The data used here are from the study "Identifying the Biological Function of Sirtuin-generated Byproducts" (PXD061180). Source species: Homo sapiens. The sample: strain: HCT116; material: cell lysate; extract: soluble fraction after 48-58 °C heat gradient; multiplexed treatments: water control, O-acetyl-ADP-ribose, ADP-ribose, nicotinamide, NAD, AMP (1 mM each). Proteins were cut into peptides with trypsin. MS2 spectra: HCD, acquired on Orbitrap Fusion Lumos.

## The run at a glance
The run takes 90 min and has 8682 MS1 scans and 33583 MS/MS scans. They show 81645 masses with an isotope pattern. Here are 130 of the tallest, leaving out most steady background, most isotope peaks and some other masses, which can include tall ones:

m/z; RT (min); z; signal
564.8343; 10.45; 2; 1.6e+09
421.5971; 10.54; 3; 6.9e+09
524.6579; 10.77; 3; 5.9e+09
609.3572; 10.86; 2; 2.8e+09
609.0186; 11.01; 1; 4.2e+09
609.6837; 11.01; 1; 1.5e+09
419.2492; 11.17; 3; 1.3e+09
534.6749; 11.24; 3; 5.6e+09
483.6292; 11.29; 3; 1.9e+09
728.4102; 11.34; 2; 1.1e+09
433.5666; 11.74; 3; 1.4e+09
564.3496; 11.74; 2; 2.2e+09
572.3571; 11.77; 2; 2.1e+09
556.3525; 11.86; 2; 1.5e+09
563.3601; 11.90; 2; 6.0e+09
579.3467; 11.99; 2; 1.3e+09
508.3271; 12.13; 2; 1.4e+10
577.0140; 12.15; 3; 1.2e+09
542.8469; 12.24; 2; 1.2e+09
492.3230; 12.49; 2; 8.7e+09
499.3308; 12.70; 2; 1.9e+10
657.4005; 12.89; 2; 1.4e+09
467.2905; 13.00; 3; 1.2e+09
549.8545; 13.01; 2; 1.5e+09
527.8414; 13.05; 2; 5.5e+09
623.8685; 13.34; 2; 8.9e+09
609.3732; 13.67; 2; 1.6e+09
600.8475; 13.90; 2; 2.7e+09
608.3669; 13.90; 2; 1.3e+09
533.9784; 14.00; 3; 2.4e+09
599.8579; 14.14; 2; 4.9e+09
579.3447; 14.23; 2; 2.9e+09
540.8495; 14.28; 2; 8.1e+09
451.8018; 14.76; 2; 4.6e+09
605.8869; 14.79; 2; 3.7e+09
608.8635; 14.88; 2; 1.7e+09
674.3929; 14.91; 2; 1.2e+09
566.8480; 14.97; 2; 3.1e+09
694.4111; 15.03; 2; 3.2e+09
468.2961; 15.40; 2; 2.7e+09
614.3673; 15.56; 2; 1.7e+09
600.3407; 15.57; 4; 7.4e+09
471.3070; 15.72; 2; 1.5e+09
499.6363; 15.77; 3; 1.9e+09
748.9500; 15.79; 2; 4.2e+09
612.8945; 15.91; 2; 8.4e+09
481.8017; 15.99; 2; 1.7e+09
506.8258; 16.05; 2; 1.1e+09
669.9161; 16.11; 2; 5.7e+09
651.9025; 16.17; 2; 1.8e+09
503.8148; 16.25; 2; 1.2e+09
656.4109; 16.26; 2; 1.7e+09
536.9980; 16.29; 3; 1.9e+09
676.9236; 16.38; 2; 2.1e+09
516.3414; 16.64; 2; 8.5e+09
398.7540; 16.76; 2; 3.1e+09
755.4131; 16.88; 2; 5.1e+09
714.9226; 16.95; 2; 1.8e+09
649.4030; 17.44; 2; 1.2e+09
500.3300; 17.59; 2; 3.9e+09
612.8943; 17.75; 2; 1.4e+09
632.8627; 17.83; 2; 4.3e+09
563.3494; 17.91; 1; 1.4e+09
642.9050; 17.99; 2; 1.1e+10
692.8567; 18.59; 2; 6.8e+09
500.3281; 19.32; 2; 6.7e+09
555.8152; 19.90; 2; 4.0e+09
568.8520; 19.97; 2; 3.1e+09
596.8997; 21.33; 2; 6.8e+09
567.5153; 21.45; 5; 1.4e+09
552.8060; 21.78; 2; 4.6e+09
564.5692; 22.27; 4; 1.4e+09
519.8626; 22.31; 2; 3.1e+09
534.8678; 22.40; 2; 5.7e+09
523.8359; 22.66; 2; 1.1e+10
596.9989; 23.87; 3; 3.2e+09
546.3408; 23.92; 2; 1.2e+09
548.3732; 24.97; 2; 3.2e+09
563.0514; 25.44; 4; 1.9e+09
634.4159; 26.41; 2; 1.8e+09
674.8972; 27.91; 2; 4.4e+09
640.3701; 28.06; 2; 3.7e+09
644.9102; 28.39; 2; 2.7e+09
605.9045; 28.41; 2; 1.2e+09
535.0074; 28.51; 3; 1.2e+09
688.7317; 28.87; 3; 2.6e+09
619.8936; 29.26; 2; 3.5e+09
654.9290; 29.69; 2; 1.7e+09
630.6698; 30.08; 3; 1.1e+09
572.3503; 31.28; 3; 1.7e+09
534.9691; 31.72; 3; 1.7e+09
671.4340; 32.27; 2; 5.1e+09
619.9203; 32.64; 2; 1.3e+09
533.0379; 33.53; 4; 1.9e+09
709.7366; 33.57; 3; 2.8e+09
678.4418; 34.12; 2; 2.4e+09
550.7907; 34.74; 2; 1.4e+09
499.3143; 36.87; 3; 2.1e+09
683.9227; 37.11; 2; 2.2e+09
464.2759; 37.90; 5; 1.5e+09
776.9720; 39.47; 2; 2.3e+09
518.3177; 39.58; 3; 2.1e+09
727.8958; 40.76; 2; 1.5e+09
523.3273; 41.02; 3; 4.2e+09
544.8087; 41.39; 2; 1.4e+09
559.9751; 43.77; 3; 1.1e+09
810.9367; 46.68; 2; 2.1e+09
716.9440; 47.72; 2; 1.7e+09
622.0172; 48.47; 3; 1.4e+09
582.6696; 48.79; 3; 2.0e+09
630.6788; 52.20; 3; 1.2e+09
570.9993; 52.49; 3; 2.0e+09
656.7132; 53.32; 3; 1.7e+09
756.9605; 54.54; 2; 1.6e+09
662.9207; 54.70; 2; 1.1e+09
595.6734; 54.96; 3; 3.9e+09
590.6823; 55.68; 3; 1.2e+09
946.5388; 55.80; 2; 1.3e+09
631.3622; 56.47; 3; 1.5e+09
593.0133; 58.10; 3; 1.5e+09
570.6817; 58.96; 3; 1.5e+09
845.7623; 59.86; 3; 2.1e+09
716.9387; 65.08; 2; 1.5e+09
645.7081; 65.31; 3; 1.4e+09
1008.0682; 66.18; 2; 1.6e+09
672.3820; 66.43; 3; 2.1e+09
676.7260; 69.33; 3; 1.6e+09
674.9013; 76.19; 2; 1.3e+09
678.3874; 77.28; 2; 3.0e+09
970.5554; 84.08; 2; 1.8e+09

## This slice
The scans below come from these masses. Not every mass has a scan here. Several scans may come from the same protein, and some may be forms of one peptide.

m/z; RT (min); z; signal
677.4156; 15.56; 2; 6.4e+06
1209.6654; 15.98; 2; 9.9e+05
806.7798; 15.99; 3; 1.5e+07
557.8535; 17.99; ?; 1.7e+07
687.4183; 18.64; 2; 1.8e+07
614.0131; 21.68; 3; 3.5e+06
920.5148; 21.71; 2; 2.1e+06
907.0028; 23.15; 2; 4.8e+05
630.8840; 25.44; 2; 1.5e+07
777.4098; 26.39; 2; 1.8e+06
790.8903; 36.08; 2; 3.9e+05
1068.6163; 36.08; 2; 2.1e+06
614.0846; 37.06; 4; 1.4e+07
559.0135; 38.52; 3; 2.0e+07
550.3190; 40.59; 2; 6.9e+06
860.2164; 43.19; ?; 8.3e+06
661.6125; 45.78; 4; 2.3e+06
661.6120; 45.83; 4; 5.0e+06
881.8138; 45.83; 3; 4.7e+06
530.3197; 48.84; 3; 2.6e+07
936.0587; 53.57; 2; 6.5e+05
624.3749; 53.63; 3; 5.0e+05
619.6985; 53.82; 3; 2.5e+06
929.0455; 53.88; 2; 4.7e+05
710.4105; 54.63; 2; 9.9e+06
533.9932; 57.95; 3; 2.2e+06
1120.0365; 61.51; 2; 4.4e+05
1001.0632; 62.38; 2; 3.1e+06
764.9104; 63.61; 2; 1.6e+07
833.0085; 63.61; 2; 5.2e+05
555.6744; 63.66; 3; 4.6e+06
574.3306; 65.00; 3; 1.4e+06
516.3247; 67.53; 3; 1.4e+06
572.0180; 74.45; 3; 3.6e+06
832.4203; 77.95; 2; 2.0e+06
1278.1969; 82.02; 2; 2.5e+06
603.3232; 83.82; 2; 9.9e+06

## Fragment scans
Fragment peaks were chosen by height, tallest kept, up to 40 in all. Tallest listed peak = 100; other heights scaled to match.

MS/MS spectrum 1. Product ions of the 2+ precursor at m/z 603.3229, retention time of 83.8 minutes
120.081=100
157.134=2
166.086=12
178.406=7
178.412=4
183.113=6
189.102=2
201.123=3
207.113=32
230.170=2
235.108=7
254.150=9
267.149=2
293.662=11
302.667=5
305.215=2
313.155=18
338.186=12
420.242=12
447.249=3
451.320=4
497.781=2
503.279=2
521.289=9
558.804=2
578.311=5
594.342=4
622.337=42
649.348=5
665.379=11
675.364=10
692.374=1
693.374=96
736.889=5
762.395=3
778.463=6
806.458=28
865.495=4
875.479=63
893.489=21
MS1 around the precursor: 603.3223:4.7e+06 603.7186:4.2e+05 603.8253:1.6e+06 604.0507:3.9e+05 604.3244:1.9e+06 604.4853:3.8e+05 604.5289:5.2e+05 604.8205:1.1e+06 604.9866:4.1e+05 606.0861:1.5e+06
Fragment ions: 120.081 -> immonium F, 166.086 -> y1, 183.113 -> int LS-18, 201.123 -> int LS, 207.113 -> int SF-28, 235.108 -> int SF, 305.215 -> tag ion, 313.155 -> y2, 420.242 -> b1, 503.279 -> b2-18, 521.289 -> b2, 594.342 -> a3, 622.337 -> b3, 665.379 -> a4, 675.364 -> b4-18, 693.374 -> b4, 778.463 -> a5, 806.458 -> b5, 865.495 -> a6, 875.479 -> b6-18, 893.489 -> b6
Best hit: [TMTpro]-DTTALSFF
Match confidence: secure, 99%
Lower-ranked matches: none found
Source protein: Leucine-rich PPR motif-containing protein, mitochondrial (LRPPRC, P42704)

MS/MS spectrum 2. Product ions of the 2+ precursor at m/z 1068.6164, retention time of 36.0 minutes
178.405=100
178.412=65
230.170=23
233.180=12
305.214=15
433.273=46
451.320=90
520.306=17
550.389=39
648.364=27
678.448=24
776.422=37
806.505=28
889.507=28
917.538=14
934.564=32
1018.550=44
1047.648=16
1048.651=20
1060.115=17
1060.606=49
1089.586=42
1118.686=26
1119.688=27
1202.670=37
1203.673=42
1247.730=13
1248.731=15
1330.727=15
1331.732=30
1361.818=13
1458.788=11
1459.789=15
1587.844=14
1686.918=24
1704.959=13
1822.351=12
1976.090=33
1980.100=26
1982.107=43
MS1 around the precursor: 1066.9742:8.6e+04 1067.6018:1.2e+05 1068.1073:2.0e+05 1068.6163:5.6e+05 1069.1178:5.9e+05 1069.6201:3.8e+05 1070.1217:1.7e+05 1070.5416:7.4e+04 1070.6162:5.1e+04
Fragment ions: 305.214 -> tag ion, 433.273 -> b1, 451.320 -> y1, 520.306 -> b2, 550.389 -> y2, 648.364 -> b3, 678.448 -> y3, 776.422 -> b4, 806.505 -> y4, 889.507 -> b5, 917.538 -> y5-17, 934.564 -> y5, 1018.550 -> b6, 1047.648 -> y6, 1048.651 -> y6+i, 1089.586 -> b7, 1118.686 -> y7, 1119.688 -> y7+i, 1202.670 -> b8, 1203.673 -> b8+i, 1247.730 -> y8, 1248.731 -> y8+i, 1330.727 -> b9, 1458.788 -> b10, 1459.789 -> b10+i
Best hit: [TMTpro]-QSQQLEALQQQVK[TMTpro]
Match confidence: secure, 99%
Lower-ranked matches: none found
Source protein: Ankycorbin (RAI14, Q9P0K7)

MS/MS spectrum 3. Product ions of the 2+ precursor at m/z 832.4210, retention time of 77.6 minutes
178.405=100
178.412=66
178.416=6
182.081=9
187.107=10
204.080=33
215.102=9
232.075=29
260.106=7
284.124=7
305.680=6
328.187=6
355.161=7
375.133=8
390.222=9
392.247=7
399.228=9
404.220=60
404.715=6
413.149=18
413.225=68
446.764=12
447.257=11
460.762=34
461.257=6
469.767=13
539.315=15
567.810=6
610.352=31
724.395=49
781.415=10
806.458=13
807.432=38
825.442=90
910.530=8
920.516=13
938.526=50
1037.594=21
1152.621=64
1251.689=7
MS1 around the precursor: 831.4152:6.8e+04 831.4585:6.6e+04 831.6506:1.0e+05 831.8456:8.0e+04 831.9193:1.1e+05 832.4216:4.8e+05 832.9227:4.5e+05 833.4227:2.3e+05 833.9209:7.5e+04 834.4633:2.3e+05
Fragment ions: 182.081 -> y1, 187.107 -> int VD-28, 204.080 -> int C[Carbamidomethyl]A-28, 215.102 -> int VD, 232.075 -> int C[Carbamidomethyl]A, 260.106 -> int VC[Carbamidomethyl], 328.187 -> int LVD, 375.133 -> int DVC[Carbamidomethyl], 392.247 -> b1, 413.149 -> y3, 539.315 -> b2, 610.352 -> b3, 724.395 -> b4, 807.432 -> b5-18, 825.442 -> b5, 910.530 -> a6, 920.516 -> b6-18, 938.526 -> b6, 1037.594 -> b7, 1152.621 -> b8, 1251.689 -> b9
Best hit: [TMTpro]-SFANTLVDVC[Carbamidomethyl]AY
Match confidence: secure, 99%
Lower-ranked matches: none found
Source protein: 26S proteasome non-ATPase regulatory subunit 2 (PSMD2, Q13200)

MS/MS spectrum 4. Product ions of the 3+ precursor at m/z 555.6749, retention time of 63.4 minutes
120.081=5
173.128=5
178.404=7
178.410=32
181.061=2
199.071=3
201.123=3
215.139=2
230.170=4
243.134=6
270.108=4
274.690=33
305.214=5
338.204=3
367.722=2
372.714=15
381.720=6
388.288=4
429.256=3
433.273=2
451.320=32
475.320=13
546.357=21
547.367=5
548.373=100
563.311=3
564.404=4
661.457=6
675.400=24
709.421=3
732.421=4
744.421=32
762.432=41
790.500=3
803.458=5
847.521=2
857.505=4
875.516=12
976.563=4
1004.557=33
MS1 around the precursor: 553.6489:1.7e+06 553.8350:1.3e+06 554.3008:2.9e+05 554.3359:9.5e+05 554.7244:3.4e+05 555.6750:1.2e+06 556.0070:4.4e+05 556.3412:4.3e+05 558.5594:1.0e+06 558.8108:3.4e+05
Fragment ions: 173.128 -> int SL-28, 201.123 -> int SL, 215.139 -> int LE-28, 243.134 -> int LE, 274.690 -> y2^2, 305.214 -> tag ion, 451.320 -> y1, 475.320 -> b2, 546.357 -> b3, 548.373 -> y2, 661.457 -> y3, 675.400 -> b4, 744.421 -> b5-18, 762.432 -> b5, 790.500 -> y4, 847.521 -> a6, 857.505 -> b6-18, 875.516 -> b6, 976.563 -> a7, 1004.557 -> b7
Best hit: [TMTpro]-GLAESLELPK[TMTpro]
Match confidence: secure, 99%
Lower-ranked matches: none found
Source protein: Fanconi anemia group E protein (FANCE, Q9HB96)

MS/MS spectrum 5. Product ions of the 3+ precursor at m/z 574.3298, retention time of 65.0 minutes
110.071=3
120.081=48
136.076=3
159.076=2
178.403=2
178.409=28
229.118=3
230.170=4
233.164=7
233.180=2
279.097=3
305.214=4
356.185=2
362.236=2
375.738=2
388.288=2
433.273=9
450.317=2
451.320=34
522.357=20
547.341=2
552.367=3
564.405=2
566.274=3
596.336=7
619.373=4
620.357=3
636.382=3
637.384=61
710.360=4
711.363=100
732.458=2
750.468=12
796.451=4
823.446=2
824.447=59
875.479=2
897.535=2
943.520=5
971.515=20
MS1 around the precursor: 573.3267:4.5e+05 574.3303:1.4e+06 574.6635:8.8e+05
Fragment ions: 120.081 -> immonium F, 136.076 -> immonium Y, 229.118 -> int DI, 279.097 -> int YD, 305.214 -> tag ion, 362.236 -> b1, 375.738 -> y4^2, 433.273 -> b2, 451.320 -> y1, 522.357 -> y2, 596.336 -> b3, 619.373 -> y3-18, 620.357 -> y3-17, 637.384 -> y3, 711.363 -> b4, 732.458 -> y4-18, 750.468 -> y4, 796.451 -> a5, 824.447 -> b5, 897.535 -> y5, 943.520 -> a6, 971.515 -> b6
Best hit: [TMTpro]-GAYDIFLN[Deamidated]AK[TMTpro]
Match confidence: secure, 99%
Lower-ranked matches: none found
Source protein: Leucine-rich PPR motif-containing protein, mitochondrial (LRPPRC, P42704)

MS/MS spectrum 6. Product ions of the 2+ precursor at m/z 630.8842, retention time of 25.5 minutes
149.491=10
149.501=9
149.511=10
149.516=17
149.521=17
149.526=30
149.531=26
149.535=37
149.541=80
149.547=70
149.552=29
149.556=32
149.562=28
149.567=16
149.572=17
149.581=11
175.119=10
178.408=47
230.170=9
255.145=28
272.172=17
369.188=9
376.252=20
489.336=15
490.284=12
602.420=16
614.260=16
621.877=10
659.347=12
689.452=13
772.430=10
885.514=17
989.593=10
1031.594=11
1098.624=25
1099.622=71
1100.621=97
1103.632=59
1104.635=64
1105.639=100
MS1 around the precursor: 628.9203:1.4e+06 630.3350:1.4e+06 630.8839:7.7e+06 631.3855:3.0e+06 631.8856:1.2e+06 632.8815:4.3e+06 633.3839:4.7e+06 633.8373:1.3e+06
Fragment ions: 175.119 -> y1, 255.145 -> y2-17, 272.172 -> y2, 369.188 -> y3-17, 376.252 -> b1, 489.336 -> b2, 602.420 -> b3, 621.877 -> p-18^2, 659.347 -> y6, 689.452 -> b4, 772.430 -> y7, 885.514 -> y8, 989.593 -> b7
Best hit: [TMTpro]-ALISVSNPR
Match confidence: secure, 99%
Lower-ranked matches: none found
Source protein: 26S proteasome non-ATPase regulatory subunit 2 (PSMD2, Q13200)

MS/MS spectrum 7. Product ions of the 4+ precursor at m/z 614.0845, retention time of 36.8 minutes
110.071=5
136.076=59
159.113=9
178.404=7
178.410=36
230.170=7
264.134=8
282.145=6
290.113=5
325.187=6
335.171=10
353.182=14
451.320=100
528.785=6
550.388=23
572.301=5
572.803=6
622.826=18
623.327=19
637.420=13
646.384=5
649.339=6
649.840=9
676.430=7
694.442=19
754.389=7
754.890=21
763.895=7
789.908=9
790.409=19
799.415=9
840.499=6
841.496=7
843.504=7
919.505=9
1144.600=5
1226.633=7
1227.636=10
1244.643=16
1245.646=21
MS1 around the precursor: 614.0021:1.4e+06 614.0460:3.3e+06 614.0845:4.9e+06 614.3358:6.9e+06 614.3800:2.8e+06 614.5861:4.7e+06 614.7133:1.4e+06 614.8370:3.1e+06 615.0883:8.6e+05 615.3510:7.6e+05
Fragment ions: 110.071 -> immonium H, 136.076 -> immonium Y, 264.134 -> int PPS-18, 282.145 -> int PPS, 353.182 -> int PPSA, 451.320 -> y1, 528.785 -> b7^2, 550.388 -> y2, 572.301 -> b8^2, 572.803 -> b8^2+i, 622.826 -> b9^2, 623.327 -> b9^2+i, 637.420 -> y3, 676.430 -> y4-18, 694.442 -> y4, 754.389 -> b12-18^2, 789.908 -> b13-18^2, 919.505 -> b6, 1226.633 -> b9-18, 1227.636 -> b9-18+i, 1244.643 -> b9, 1245.646 -> b9+i
Best hit: [TMTpro]-LSLEGDHSTPPSAYGSVK[TMTpro]
Match confidence: probable, 90%
Lower-ranked matches: none found
Source protein: Annexin A2 (ANXA2, P07355) (or a close relative)

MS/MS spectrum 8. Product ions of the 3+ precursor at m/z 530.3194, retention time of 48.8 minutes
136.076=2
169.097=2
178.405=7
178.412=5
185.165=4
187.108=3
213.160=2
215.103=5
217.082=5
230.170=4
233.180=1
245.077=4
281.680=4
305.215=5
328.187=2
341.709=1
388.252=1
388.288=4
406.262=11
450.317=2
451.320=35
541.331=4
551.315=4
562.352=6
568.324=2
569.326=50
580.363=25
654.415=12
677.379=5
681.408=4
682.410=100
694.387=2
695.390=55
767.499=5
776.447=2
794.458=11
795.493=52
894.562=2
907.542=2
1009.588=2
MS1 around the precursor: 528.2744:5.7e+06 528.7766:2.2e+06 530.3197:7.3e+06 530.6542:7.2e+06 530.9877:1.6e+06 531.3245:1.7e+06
Fragment ions: 136.076 -> immonium Y, 185.165 -> int LV-28, 187.108 -> int VD-28, 213.160 -> int LV, 215.103 -> int VD, 217.082 -> int DE-28, 245.077 -> int DE, 281.680 -> y2-18^2, 305.215 -> tag ion, 328.187 -> int LVD, 406.262 -> b1, 451.320 -> y1, 541.331 -> a2, 551.315 -> b2-18, 562.352 -> y2-18, 569.326 -> b2, 580.363 -> y2, 654.415 -> a3, 677.379 -> y3-18, 682.410 -> b3, 695.390 -> y3, 767.499 -> a4, 776.447 -> y4-18, 794.458 -> y4, 795.493 -> b4, 894.562 -> b5, 907.542 -> y5, 1009.588 -> b6
Best hit: [TMTpro]-TYLLVDEK[TMTpro]
Match confidence: secure, 99%
Lower-ranked matches: none found
Source protein: Exportin-4 (XPO4, Q9C0E2)

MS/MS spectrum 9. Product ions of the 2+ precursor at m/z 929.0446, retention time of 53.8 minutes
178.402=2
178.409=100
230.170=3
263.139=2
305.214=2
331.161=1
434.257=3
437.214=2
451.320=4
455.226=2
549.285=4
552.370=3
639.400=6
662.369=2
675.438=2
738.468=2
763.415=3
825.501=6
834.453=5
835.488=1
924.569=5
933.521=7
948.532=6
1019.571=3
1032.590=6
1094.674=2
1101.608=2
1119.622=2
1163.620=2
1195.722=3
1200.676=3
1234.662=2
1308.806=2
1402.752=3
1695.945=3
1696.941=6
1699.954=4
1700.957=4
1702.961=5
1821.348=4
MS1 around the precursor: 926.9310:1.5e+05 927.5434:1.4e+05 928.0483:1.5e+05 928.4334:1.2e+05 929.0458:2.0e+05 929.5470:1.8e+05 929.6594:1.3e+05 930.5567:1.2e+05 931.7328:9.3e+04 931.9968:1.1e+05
Fragment ions: 305.214 -> tag ion, 434.257 -> b1, 451.320 -> y1, 549.285 -> b2, 552.370 -> y2, 639.400 -> y3, 662.369 -> b3, 738.468 -> y4, 763.415 -> b4, 825.501 -> y5, 834.453 -> b5, 924.569 -> y6, 933.521 -> b6, 1032.590 -> b7, 1094.674 -> y8, 1101.608 -> b8-18, 1119.622 -> b8, 1195.722 -> y9, 1200.676 -> b9-18, 1308.806 -> y10
Best hit: [TMTpro]-EDLTAVVSVSTK[TMTpro]
Match confidence: secure, 99%
Lower-ranked matches: none found
Source protein: Tight junction protein 2 (TJP2, Q9UDY2)

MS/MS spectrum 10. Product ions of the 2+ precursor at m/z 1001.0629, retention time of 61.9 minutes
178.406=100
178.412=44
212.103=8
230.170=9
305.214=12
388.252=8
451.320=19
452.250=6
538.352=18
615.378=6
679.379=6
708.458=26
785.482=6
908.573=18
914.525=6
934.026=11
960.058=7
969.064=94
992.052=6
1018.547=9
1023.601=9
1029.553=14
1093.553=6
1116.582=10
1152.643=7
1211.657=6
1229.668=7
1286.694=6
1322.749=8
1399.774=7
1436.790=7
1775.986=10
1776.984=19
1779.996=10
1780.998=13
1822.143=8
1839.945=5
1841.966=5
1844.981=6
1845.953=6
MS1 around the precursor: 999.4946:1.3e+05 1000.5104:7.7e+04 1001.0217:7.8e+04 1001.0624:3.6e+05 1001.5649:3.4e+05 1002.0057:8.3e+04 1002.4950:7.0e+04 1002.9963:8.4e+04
Fragment ions: 305.214 -> tag ion, 451.320 -> y1, 452.250 -> b1, 538.352 -> y2, 615.378 -> b3-64, 679.379 -> b3, 708.458 -> y4, 785.482 -> b5-64, 908.573 -> y6, 914.525 -> b6-64, 969.064 -> p-64^2, 992.052 -> p-18^2, 1023.601 -> y7, 1029.553 -> b7-64, 1093.553 -> b7, 1116.582 -> b8-64, 1152.643 -> y8, 1229.668 -> b9-64, 1286.694 -> b10-64, 1322.749 -> y10, 1399.774 -> b11-64, 1436.790 -> y11
Best hit: [TMTpro]-M[Oxidation]LNGLEDSIGLSK[TMTpro]
Match confidence: secure, 99%
Lower-ranked matches: none found
Source protein: Leucine-rich PPR motif-containing protein, mitochondrial (LRPPRC, P42704)

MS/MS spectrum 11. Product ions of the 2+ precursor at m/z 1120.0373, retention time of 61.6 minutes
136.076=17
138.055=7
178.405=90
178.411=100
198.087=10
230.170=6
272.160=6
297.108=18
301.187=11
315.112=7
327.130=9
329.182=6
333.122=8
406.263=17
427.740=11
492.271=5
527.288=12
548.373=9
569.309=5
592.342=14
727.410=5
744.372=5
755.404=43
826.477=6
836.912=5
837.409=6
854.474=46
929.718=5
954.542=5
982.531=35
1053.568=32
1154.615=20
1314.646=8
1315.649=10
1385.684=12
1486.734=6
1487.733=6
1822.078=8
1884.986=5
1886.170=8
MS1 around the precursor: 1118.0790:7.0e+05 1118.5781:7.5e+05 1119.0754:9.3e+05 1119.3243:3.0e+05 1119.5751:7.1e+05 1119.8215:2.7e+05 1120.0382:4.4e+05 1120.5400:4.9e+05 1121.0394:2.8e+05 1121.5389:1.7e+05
Fragment ions: 136.076 -> immonium Y, 272.160 -> int TGL, 297.108 -> y2, 315.112 -> int ATC[Carbamidomethyl]-18, 329.182 -> int GTGL, 333.122 -> int ATC[Carbamidomethyl], 406.263 -> b1, 592.342 -> b2, 727.410 -> a3, 755.404 -> b3, 826.477 -> a4, 854.474 -> b4, 954.542 -> a5, 982.531 -> b5, 1053.568 -> b6, 1154.615 -> b7, 1314.646 -> b8, 1315.649 -> b8+i, 1385.684 -> b9, 1486.734 -> b10, 1487.733 -> b10+i
Best hit: [TMTpro]-TWYVQATC[Carbamidomethyl]ATQGTGLYD
Match confidence: secure, 99%
Lower-ranked matches: none found
Source protein: ADP-ribosylation factor 5 (ARF5, P84085)

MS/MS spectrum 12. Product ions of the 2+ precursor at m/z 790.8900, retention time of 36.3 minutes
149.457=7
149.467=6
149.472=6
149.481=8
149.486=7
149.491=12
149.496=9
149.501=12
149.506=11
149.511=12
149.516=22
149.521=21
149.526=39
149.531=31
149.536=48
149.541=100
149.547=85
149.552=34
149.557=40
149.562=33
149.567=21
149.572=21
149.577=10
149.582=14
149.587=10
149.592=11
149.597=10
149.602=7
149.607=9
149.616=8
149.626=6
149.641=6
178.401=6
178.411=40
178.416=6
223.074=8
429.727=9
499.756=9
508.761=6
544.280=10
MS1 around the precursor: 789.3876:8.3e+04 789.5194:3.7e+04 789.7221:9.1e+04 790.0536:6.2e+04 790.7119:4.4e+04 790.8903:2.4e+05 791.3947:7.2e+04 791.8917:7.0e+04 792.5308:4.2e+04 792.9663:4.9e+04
Fragment ions: 223.074 -> y2, 499.756 -> b7-18^2, 508.761 -> b7^2, 544.280 -> b8^2
Best hit: [TMTpro]-DHGMLSAAASLGM[Oxidation]
Match confidence: uncertain, 45%
Lower-ranked matches: anything else [uncertain, 55%]
Source protein: 26S proteasome non-ATPase regulatory subunit 2 (PSMD2, Q13200), if the peptide is right

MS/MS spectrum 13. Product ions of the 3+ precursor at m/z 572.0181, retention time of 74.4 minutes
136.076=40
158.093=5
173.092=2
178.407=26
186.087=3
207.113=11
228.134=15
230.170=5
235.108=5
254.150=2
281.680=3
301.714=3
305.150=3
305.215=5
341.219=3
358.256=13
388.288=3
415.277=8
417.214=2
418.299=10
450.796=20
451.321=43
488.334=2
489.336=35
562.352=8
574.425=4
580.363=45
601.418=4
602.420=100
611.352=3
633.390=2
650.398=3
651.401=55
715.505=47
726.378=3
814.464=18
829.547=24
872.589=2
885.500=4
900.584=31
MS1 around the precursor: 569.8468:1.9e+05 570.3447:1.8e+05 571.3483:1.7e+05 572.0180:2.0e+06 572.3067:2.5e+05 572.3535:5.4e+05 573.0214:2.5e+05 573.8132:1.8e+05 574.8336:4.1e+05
Fragment ions: 136.076 -> immonium Y, 158.093 -> int NA-28, 186.087 -> int NA, 207.113 -> int AY-28, 228.134 -> int LN, 235.108 -> int AY, 281.680 -> y2-18^2, 305.215 -> tag ion, 341.219 -> int LLN, 418.299 -> b1, 451.321 -> y1, 489.336 -> b2, 562.352 -> y2-18, 574.425 -> a3, 580.363 -> y2, 602.420 -> b3, 633.390 -> y3-18, 651.401 -> y3, 715.505 -> b4, 814.464 -> y4, 829.547 -> b5, 872.589 -> a6, 885.500 -> y5, 900.584 -> b6
Best hit: [TMTpro]-LALLNAYAEK[TMTpro]
Match confidence: secure, 99%
Lower-ranked matches: none found
Source protein: Leucine-rich PPR motif-containing protein, mitochondrial (LRPPRC, P42704)

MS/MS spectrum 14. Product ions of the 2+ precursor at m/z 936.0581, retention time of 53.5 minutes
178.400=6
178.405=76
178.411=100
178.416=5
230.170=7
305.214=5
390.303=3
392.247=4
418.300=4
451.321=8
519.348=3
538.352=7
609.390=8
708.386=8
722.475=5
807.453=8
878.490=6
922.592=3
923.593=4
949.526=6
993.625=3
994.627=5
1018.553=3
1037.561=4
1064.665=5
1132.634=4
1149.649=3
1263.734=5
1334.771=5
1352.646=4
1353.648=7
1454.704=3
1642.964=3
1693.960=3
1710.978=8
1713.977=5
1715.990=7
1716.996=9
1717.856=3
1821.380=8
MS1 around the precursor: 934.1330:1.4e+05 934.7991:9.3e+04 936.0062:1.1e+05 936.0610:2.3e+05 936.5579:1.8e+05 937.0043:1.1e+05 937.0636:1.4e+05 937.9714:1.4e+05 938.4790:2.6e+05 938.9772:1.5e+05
Fragment ions: 305.214 -> tag ion, 392.247 -> b1, 451.321 -> y1, 538.352 -> y2, 609.390 -> y3, 708.386 -> b4, 722.475 -> y4, 807.453 -> b5, 878.490 -> b6, 922.592 -> y6, 949.526 -> b7, 993.625 -> y7, 1018.553 -> b8-18, 1064.665 -> y8, 1149.649 -> b9
Best hit: [TMTpro]-STSQVAASLLASK[TMTpro]
Match confidence: secure, 99%
Lower-ranked matches: none found
Source protein: CDKN2A-interacting protein (CDKN2AIP, Q9NXV6)

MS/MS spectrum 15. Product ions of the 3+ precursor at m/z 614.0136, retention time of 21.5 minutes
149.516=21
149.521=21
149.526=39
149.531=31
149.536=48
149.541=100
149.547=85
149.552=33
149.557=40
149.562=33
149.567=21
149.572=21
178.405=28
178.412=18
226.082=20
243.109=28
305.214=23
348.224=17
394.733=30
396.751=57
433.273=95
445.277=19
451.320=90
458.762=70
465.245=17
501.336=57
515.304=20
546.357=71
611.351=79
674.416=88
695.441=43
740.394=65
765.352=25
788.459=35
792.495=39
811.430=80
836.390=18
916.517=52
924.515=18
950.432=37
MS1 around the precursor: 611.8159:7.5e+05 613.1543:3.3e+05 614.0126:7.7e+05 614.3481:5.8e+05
Fragment ions: 305.214 -> tag ion, 433.273 -> b1, 451.320 -> y1, 546.357 -> b2, 611.351 -> y2, 674.416 -> b3, 740.394 -> y3, 788.459 -> b4, 811.430 -> y4, 916.517 -> b5, 924.515 -> y5
Best hit: [TMTpro]-QLQNQLAEC[Carbamidomethyl]K[TMTpro]
Match confidence: secure, 99%
Lower-ranked matches: none found
Source protein: Ankycorbin (RAI14, Q9P0K7)

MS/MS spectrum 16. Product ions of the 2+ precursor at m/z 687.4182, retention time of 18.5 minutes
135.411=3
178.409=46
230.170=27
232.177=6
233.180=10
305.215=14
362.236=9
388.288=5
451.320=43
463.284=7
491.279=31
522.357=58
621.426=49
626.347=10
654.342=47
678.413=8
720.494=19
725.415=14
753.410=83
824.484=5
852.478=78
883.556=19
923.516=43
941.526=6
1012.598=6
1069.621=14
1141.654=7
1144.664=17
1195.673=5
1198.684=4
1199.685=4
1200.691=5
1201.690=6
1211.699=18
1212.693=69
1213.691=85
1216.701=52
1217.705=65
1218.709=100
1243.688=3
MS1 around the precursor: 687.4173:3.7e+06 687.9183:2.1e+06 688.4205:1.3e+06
Fragment ions: 305.215 -> tag ion, 362.236 -> b1, 451.320 -> y1, 463.284 -> a2, 491.279 -> b2, 522.357 -> y2, 621.426 -> y3, 626.347 -> a3, 654.342 -> b3, 678.413 -> p-18^2, 720.494 -> y4, 725.415 -> a4, 753.410 -> b4, 824.484 -> a5, 852.478 -> b5, 883.556 -> y5, 923.516 -> b6, 1012.598 -> y6
Best hit: [TMTpro]-GEYVVAK[TMTpro]
Match confidence: secure, 99%
Lower-ranked matches: none found
Source protein: NADH dehydrogenase [ubiquinone] iron-sulfur protein 7, mitochondrial (NDUFS7, O75251)

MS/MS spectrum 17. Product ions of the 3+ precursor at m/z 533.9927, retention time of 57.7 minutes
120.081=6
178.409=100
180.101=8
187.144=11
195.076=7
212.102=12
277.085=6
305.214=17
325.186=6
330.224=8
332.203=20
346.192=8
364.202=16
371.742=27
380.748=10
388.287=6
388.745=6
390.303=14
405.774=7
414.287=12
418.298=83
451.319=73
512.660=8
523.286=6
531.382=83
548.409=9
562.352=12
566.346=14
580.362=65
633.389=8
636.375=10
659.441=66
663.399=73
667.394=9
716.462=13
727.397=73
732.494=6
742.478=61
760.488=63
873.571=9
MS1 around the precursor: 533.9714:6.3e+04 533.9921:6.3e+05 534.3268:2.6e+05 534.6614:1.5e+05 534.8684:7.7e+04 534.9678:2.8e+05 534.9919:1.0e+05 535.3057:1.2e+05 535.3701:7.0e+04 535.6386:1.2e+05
Fragment ions: 277.085 -> int M[Oxidation]E, 305.214 -> tag ion, 332.203 -> y3-64^2, 364.202 -> y3^2, 390.303 -> a1, 418.298 -> b1, 451.319 -> y1, 512.660 -> p-64^3, 531.382 -> b2, 562.352 -> y2-18, 580.362 -> y2, 659.441 -> b3, 663.399 -> y3-64, 727.397 -> y3, 732.494 -> a4, 742.478 -> b4-18, 760.488 -> b4, 873.571 -> b5
Best hit: [TMTpro]-ILQTIM[Oxidation]EK[TMTpro]
Match confidence: secure, 99%
Lower-ranked matches: none found
Source protein: 26S proteasome non-ATPase regulatory subunit 2 (PSMD2, Q13200)

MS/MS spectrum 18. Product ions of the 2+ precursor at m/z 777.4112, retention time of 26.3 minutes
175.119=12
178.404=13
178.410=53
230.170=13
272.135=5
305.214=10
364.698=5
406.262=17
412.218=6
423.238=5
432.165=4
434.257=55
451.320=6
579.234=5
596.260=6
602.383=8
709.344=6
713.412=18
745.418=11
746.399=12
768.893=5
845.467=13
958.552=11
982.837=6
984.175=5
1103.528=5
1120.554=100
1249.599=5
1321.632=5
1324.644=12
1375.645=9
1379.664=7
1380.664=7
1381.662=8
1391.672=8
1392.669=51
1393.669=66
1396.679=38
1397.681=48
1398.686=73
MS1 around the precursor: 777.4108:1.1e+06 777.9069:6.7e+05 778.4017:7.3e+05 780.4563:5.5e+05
Fragment ions: 175.119 -> y1, 272.135 -> y2-17, 305.214 -> tag ion, 406.262 -> a1, 412.218 -> int PSQV, 432.165 -> y3-17, 434.257 -> b1, 579.234 -> y4-17, 596.260 -> y4, 709.344 -> y5, 746.399 -> b4, 768.893 -> p-17^2, 845.467 -> b5, 958.552 -> b6, 1103.528 -> y9-17, 1120.554 -> y9
Best hit: [TMTpro]-EPSQVIFC[Carbamidomethyl]NR
Match confidence: probable, 90%
Lower-ranked matches: none found
Source protein: von Hippel-Lindau disease tumor suppressor (VHL, P40337)

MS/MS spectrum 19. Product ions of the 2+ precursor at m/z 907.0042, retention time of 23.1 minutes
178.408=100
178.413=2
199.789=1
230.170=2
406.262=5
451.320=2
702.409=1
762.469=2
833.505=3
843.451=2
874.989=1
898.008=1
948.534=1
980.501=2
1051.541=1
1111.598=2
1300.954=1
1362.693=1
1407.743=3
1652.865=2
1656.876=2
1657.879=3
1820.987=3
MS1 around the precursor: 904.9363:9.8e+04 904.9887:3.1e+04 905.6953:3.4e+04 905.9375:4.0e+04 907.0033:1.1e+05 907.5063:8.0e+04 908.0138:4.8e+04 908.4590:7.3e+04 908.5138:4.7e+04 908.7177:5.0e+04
Fragment ions: 406.262 -> b1, 451.320 -> y1, 702.409 -> b4, 762.469 -> y4, 833.505 -> y5, 948.534 -> y6, 980.501 -> b6, 1051.541 -> b7, 1111.598 -> y7, 1362.693 -> b10, 1407.743 -> y10
Best hit: [TMTpro]-TPAQYDASE[Dehydrated]LK[TMTpro]
Match confidence: uncertain, 45%
Lower-ranked matches: [TMTpro]-TPAQYDAS[Dehydrated]ELK[TMTpro] [uncertain, 40%]
The site of the modification is ambiguous.
Source protein: Annexin A2 (ANXA2, P07355) (or a close relative)

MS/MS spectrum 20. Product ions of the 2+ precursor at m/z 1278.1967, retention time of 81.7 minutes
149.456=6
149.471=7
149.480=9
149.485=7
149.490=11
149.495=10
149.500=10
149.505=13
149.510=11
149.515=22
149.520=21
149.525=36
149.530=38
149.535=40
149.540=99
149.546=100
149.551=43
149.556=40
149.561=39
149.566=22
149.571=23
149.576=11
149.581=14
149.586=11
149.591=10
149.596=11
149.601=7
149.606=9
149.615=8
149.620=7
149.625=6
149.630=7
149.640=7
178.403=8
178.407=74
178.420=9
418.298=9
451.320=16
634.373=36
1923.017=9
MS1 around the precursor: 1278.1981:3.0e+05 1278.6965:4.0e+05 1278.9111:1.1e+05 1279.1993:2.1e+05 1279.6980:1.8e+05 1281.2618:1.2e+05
Fragment ions: 418.298 -> b1, 451.320 -> y1, 634.373 -> b3
Best hit: [TMTpro]-LTDPTGWVTIDENTGSIK[TMTpro]
Match confidence: uncertain, 60%
Lower-ranked matches: anything else [uncertain, 40%]
Source protein: Desmocollin-2 (DSC2, Q02487), if the peptide is right

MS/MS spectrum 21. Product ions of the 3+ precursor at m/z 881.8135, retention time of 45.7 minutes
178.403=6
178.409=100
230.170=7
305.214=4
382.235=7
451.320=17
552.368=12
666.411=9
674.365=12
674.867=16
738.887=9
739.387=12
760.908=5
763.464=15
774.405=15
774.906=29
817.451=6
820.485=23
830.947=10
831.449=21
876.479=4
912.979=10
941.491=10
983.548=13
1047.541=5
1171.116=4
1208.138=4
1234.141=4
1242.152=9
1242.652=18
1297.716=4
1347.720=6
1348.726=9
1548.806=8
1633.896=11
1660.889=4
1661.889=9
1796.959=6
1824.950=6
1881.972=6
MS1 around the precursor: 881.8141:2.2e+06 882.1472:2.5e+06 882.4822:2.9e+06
Fragment ions: 305.214 -> tag ion, 382.235 -> y4^2, 451.320 -> y1, 552.368 -> y2, 666.411 -> b3, 674.365 -> b9^2, 674.867 -> b9^2+i, 738.887 -> b10^2, 739.387 -> b10^2+i, 763.464 -> y4, 774.405 -> b11^2, 820.485 -> y5, 830.947 -> b12^2, 983.548 -> y6, 1347.720 -> b9, 1348.726 -> b9+i, 1660.889 -> b12
Best hit: [TMTpro]-TFLRPSPEDEAIYGPNTK[TMTpro]
Match confidence: secure, 99%
Lower-ranked matches: none found
Source protein: Tight junction protein 2 (TJP2, Q9UDY2)

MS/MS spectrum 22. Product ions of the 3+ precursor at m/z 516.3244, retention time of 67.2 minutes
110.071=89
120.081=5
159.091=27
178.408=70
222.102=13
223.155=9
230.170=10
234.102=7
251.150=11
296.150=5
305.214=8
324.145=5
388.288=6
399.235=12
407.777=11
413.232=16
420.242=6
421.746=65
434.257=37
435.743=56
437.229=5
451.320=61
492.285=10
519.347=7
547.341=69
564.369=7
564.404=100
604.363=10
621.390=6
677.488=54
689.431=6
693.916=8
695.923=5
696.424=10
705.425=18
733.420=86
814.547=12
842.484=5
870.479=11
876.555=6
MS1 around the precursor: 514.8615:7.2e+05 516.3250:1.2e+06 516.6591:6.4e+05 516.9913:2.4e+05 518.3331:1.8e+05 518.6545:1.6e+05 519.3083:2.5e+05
Fragment ions: 110.071 -> immonium H, 159.091 -> immonium W, 223.155 -> int HL-28, 251.150 -> int HL, 296.150 -> int WH-28, 305.214 -> tag ion, 324.145 -> int WH, 407.777 -> y4^2, 434.257 -> b1, 435.743 -> b4^2, 437.229 -> int IWH, 451.320 -> y1, 492.285 -> b5^2, 519.347 -> a2, 547.341 -> b2, 564.404 -> y2, 677.488 -> y3, 705.425 -> a3, 733.420 -> b3, 814.547 -> y4, 842.484 -> a4, 870.479 -> b4
Best hit: [TMTpro]-EIWHLLK[TMTpro]
Match confidence: secure, 99%
Lower-ranked matches: none found
Source protein: Inhibitor of nuclear factor kappa-B kinase subunit alpha (CHUK, O15111)

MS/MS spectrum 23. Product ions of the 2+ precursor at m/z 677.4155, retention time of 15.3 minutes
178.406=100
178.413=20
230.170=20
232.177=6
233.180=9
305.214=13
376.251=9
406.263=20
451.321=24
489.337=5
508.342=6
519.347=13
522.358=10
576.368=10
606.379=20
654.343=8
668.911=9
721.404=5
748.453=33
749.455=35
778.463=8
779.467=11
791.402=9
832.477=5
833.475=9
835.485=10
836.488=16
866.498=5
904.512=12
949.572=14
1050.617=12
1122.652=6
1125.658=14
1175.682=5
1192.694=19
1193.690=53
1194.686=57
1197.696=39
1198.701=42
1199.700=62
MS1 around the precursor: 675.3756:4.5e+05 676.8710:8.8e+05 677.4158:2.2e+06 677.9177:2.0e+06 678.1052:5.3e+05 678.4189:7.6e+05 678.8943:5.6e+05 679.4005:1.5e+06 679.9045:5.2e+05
Fragment ions: 305.214 -> tag ion, 406.263 -> b1, 451.321 -> y1, 519.347 -> b2, 522.358 -> y2, 606.379 -> b3, 748.453 -> y4, 832.477 -> b5, 835.485 -> y5
Best hit: [TMTpro]-TLSPEAK[TMTpro]
Match confidence: probable, 95%
Lower-ranked matches: none found
Source protein: RAC-beta serine/threonine-protein kinase (AKT2, P31751)

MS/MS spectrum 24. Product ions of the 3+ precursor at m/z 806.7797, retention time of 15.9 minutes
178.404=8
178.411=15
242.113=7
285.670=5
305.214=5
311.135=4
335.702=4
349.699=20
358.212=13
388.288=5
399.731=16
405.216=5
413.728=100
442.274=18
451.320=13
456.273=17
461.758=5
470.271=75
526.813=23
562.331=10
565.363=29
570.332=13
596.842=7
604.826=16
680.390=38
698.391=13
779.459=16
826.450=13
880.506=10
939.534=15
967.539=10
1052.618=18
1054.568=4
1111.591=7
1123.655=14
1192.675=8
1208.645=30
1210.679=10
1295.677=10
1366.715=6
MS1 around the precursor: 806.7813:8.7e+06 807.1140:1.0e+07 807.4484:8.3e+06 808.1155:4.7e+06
Fragment ions: 242.113 -> int SPG, 285.670 -> b2^2, 305.214 -> tag ion, 349.699 -> b3^2, 405.216 -> b4-17^2, 413.728 -> b4^2, 442.274 -> b1, 451.320 -> y1, 461.758 -> b5-17^2, 470.271 -> b5^2, 526.813 -> b6^2, 562.331 -> b7^2, 565.363 -> y2, 570.332 -> b2, 596.842 -> b8-18^2, 604.826 -> y9^2, 680.390 -> y3, 698.391 -> b3, 779.459 -> y4, 826.450 -> b4, 880.506 -> y5, 939.534 -> b5, 967.539 -> y6, 1052.618 -> b6, 1054.568 -> y7, 1111.591 -> y8, 1123.655 -> b7, 1192.675 -> b8-18, 1208.645 -> y9, 1210.679 -> b8, 1295.677 -> y10, 1366.715 -> y11
Best hit: [TMTpro]-HQQQLLASPGSSTVDNK[TMTpro]
Match confidence: secure, 99%
Lower-ranked matches: none found
Source protein: Exportin-4 (XPO4, Q9C0E2)

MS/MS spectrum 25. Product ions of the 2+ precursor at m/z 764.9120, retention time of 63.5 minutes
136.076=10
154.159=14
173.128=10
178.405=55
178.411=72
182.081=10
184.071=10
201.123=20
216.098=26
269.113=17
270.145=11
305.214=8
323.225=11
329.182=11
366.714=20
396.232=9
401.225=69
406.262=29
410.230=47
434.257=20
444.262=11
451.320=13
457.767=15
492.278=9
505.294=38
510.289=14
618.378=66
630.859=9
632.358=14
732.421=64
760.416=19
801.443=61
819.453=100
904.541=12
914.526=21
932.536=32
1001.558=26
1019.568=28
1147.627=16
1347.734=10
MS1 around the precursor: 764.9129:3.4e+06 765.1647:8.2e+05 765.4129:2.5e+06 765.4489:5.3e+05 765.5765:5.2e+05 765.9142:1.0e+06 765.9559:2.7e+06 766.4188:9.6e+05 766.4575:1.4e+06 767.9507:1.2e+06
Fragment ions: 136.076 -> immonium Y, 173.128 -> int SL-28, 182.081 -> y1, 201.123 -> int SL, 216.098 -> int SQ, 269.113 -> y2, 305.214 -> tag ion, 329.182 -> int LSQ, 406.262 -> a1, 434.257 -> b1, 505.294 -> b2, 618.378 -> b3, 732.421 -> b4, 801.443 -> b5-18, 819.453 -> b5, 904.541 -> a6, 914.526 -> b6-18, 932.536 -> b6, 1001.558 -> b7-18, 1019.568 -> b7, 1147.627 -> b8, 1347.734 -> b10
Best hit: [TMTpro]-EALNSLSQLSY
Match confidence: secure, 99%
Lower-ranked matches: none found
Source protein: Ankycorbin (RAI14, Q9P0K7)

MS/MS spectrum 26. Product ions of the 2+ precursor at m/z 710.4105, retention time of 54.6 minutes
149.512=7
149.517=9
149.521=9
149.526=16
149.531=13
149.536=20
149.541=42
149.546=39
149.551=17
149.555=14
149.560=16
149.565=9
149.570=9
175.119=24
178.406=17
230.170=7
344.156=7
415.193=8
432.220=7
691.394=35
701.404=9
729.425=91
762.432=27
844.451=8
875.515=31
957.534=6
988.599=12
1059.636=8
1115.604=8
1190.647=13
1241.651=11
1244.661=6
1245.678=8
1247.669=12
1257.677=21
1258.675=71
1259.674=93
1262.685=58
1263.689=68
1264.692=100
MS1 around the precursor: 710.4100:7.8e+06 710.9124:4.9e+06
Fragment ions: 175.119 -> y1, 344.156 -> y3-17, 415.193 -> y4-17, 432.220 -> y4, 691.394 -> b4, 701.404 -> p-18^2, 729.425 -> y7, 762.432 -> b5, 844.451 -> y8, 875.515 -> b6, 957.534 -> y9, 988.599 -> b7, 1059.636 -> b8
Best hit: [TMTpro]-GTLDALLAGER
Match confidence: secure, 99%
Lower-ranked matches: none found
Source protein: EEF1A lysine methyltransferase 4 (EEF1AKMT4, P0DPD7) (or a close relative)

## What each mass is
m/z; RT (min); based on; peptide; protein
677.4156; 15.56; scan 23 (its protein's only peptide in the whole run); [TMTpro]-TLSPEAK[TMTpro]; AKT2 (rests on one peptide)
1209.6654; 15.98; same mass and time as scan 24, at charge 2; [TMTpro]-HQQQLLASPGSSTVDNK[TMTpro]; XPO4
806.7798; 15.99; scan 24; [TMTpro]-HQQQLLASPGSSTVDNK[TMTpro]; XPO4
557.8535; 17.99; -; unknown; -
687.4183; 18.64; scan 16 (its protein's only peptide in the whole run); [TMTpro]-GEYVVAK[TMTpro]; NDUFS7 (rests on one peptide)
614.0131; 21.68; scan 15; [TMTpro]-QLQNQLAEC[Carbamidomethyl]K[TMTpro]; RAI14
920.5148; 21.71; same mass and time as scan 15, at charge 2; [TMTpro]-QLQNQLAEC[Carbamidomethyl]K[TMTpro]; RAI14
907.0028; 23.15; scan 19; [TMTpro]-TPAQYDASE[Dehydrated]LK[TMTpro] (site uncertain); ANXA2 (or a close relative)
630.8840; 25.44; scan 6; [TMTpro]-ALISVSNPR; PSMD2
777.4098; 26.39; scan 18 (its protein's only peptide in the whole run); [TMTpro]-EPSQVIFC[Carbamidomethyl]NR; VHL (rests on one peptide)
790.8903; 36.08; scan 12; [TMTpro]-DHGMLSAAASLGM[Oxidation] (only a guess); PSMD2, if the peptide is right
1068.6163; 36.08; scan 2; [TMTpro]-QSQQLEALQQQVK[TMTpro]; RAI14
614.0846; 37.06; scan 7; [TMTpro]-LSLEGDHSTPPSAYGSVK[TMTpro]; ANXA2 (or a close relative)
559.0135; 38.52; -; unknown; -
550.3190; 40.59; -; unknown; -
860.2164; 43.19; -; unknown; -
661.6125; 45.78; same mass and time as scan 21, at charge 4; [TMTpro]-TFLRPSPEDEAIYGPNTK[TMTpro]; TJP2
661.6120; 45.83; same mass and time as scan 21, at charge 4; [TMTpro]-TFLRPSPEDEAIYGPNTK[TMTpro]; TJP2
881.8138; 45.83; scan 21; [TMTpro]-TFLRPSPEDEAIYGPNTK[TMTpro]; TJP2
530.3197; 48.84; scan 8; [TMTpro]-TYLLVDEK[TMTpro]; XPO4
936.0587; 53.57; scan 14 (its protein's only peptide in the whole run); [TMTpro]-STSQVAASLLASK[TMTpro]; CDKN2AIP (rests on one peptide)
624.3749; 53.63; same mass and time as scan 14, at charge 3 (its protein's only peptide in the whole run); [TMTpro]-STSQVAASLLASK[TMTpro]; CDKN2AIP (rests on one peptide)
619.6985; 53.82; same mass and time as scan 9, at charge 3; [TMTpro]-EDLTAVVSVSTK[TMTpro]; TJP2
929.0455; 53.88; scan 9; [TMTpro]-EDLTAVVSVSTK[TMTpro]; TJP2
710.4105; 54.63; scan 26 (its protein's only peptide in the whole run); [TMTpro]-GTLDALLAGER; EEF1AKMT4 (or a close relative) (rests on one peptide)
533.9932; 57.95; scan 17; [TMTpro]-ILQTIM[Oxidation]EK[TMTpro]; PSMD2
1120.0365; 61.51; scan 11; [TMTpro]-TWYVQATC[Carbamidomethyl]ATQGTGLYD; ARF5
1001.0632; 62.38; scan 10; [TMTpro]-M[Oxidation]LNGLEDSIGLSK[TMTpro]; LRPPRC
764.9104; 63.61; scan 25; [TMTpro]-EALNSLSQLSY; RAI14
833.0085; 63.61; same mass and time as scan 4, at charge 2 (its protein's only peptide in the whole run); [TMTpro]-GLAESLELPK[TMTpro]; FANCE (rests on one peptide)
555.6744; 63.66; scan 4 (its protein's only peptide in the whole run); [TMTpro]-GLAESLELPK[TMTpro]; FANCE (rests on one peptide)
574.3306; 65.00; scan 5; [TMTpro]-GAYDIFLN[Deamidated]AK[TMTpro]; LRPPRC
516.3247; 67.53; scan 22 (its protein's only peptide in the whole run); [TMTpro]-EIWHLLK[TMTpro]; CHUK (rests on one peptide)
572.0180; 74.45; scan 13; [TMTpro]-LALLNAYAEK[TMTpro]; LRPPRC
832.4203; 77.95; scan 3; [TMTpro]-SFANTLVDVC[Carbamidomethyl]AY; PSMD2
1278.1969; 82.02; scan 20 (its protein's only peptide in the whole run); [TMTpro]-LTDPTGWVTIDENTGSIK[TMTpro] (uncertain); DSC2, if the peptide is right (rests on one peptide)
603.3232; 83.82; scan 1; [TMTpro]-DTTALSFF; LRPPRC

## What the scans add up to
- Scans 1, 5, 10 and 13: 4 peptides of Leucine-rich PPR motif-containing protein, mitochondrial (LRPPRC, P42704). These scans cover residues 271-280, 783-790, 1050-1059 and 1164-1176 of its 1394 residues.
- Scans 2, 15 and 25: 3 peptides of Ankycorbin (RAI14, Q9P0K7). These scans cover residues 896-906 and 914-936 of its 980 residues.
- Scans 3, 6 and 17: 3 peptides of 26S proteasome non-ATPase regulatory subunit 2 (PSMD2, Q13200). These scans cover residues 538-545, 589-600 and 695-703 of its 908 residues. Scan 12 may belong here too.
- Scans 7 and 19: 2 peptides of Annexin A2 (ANXA2, P07355). These scans cover residues 11-28 and 105-115 of its 339 residues. Each could also come from a close relative.
- Scans 8 and 24: 2 peptides of Exportin-4 (XPO4, Q9C0E2). These scans cover residues 514-530 and 648-655 of its 1151 residues.
- Scans 9 and 21: 2 peptides of Tight junction protein 2 (TJP2, Q9UDY2). These scans cover residues 494-511 and 704-715 of its 1190 residues.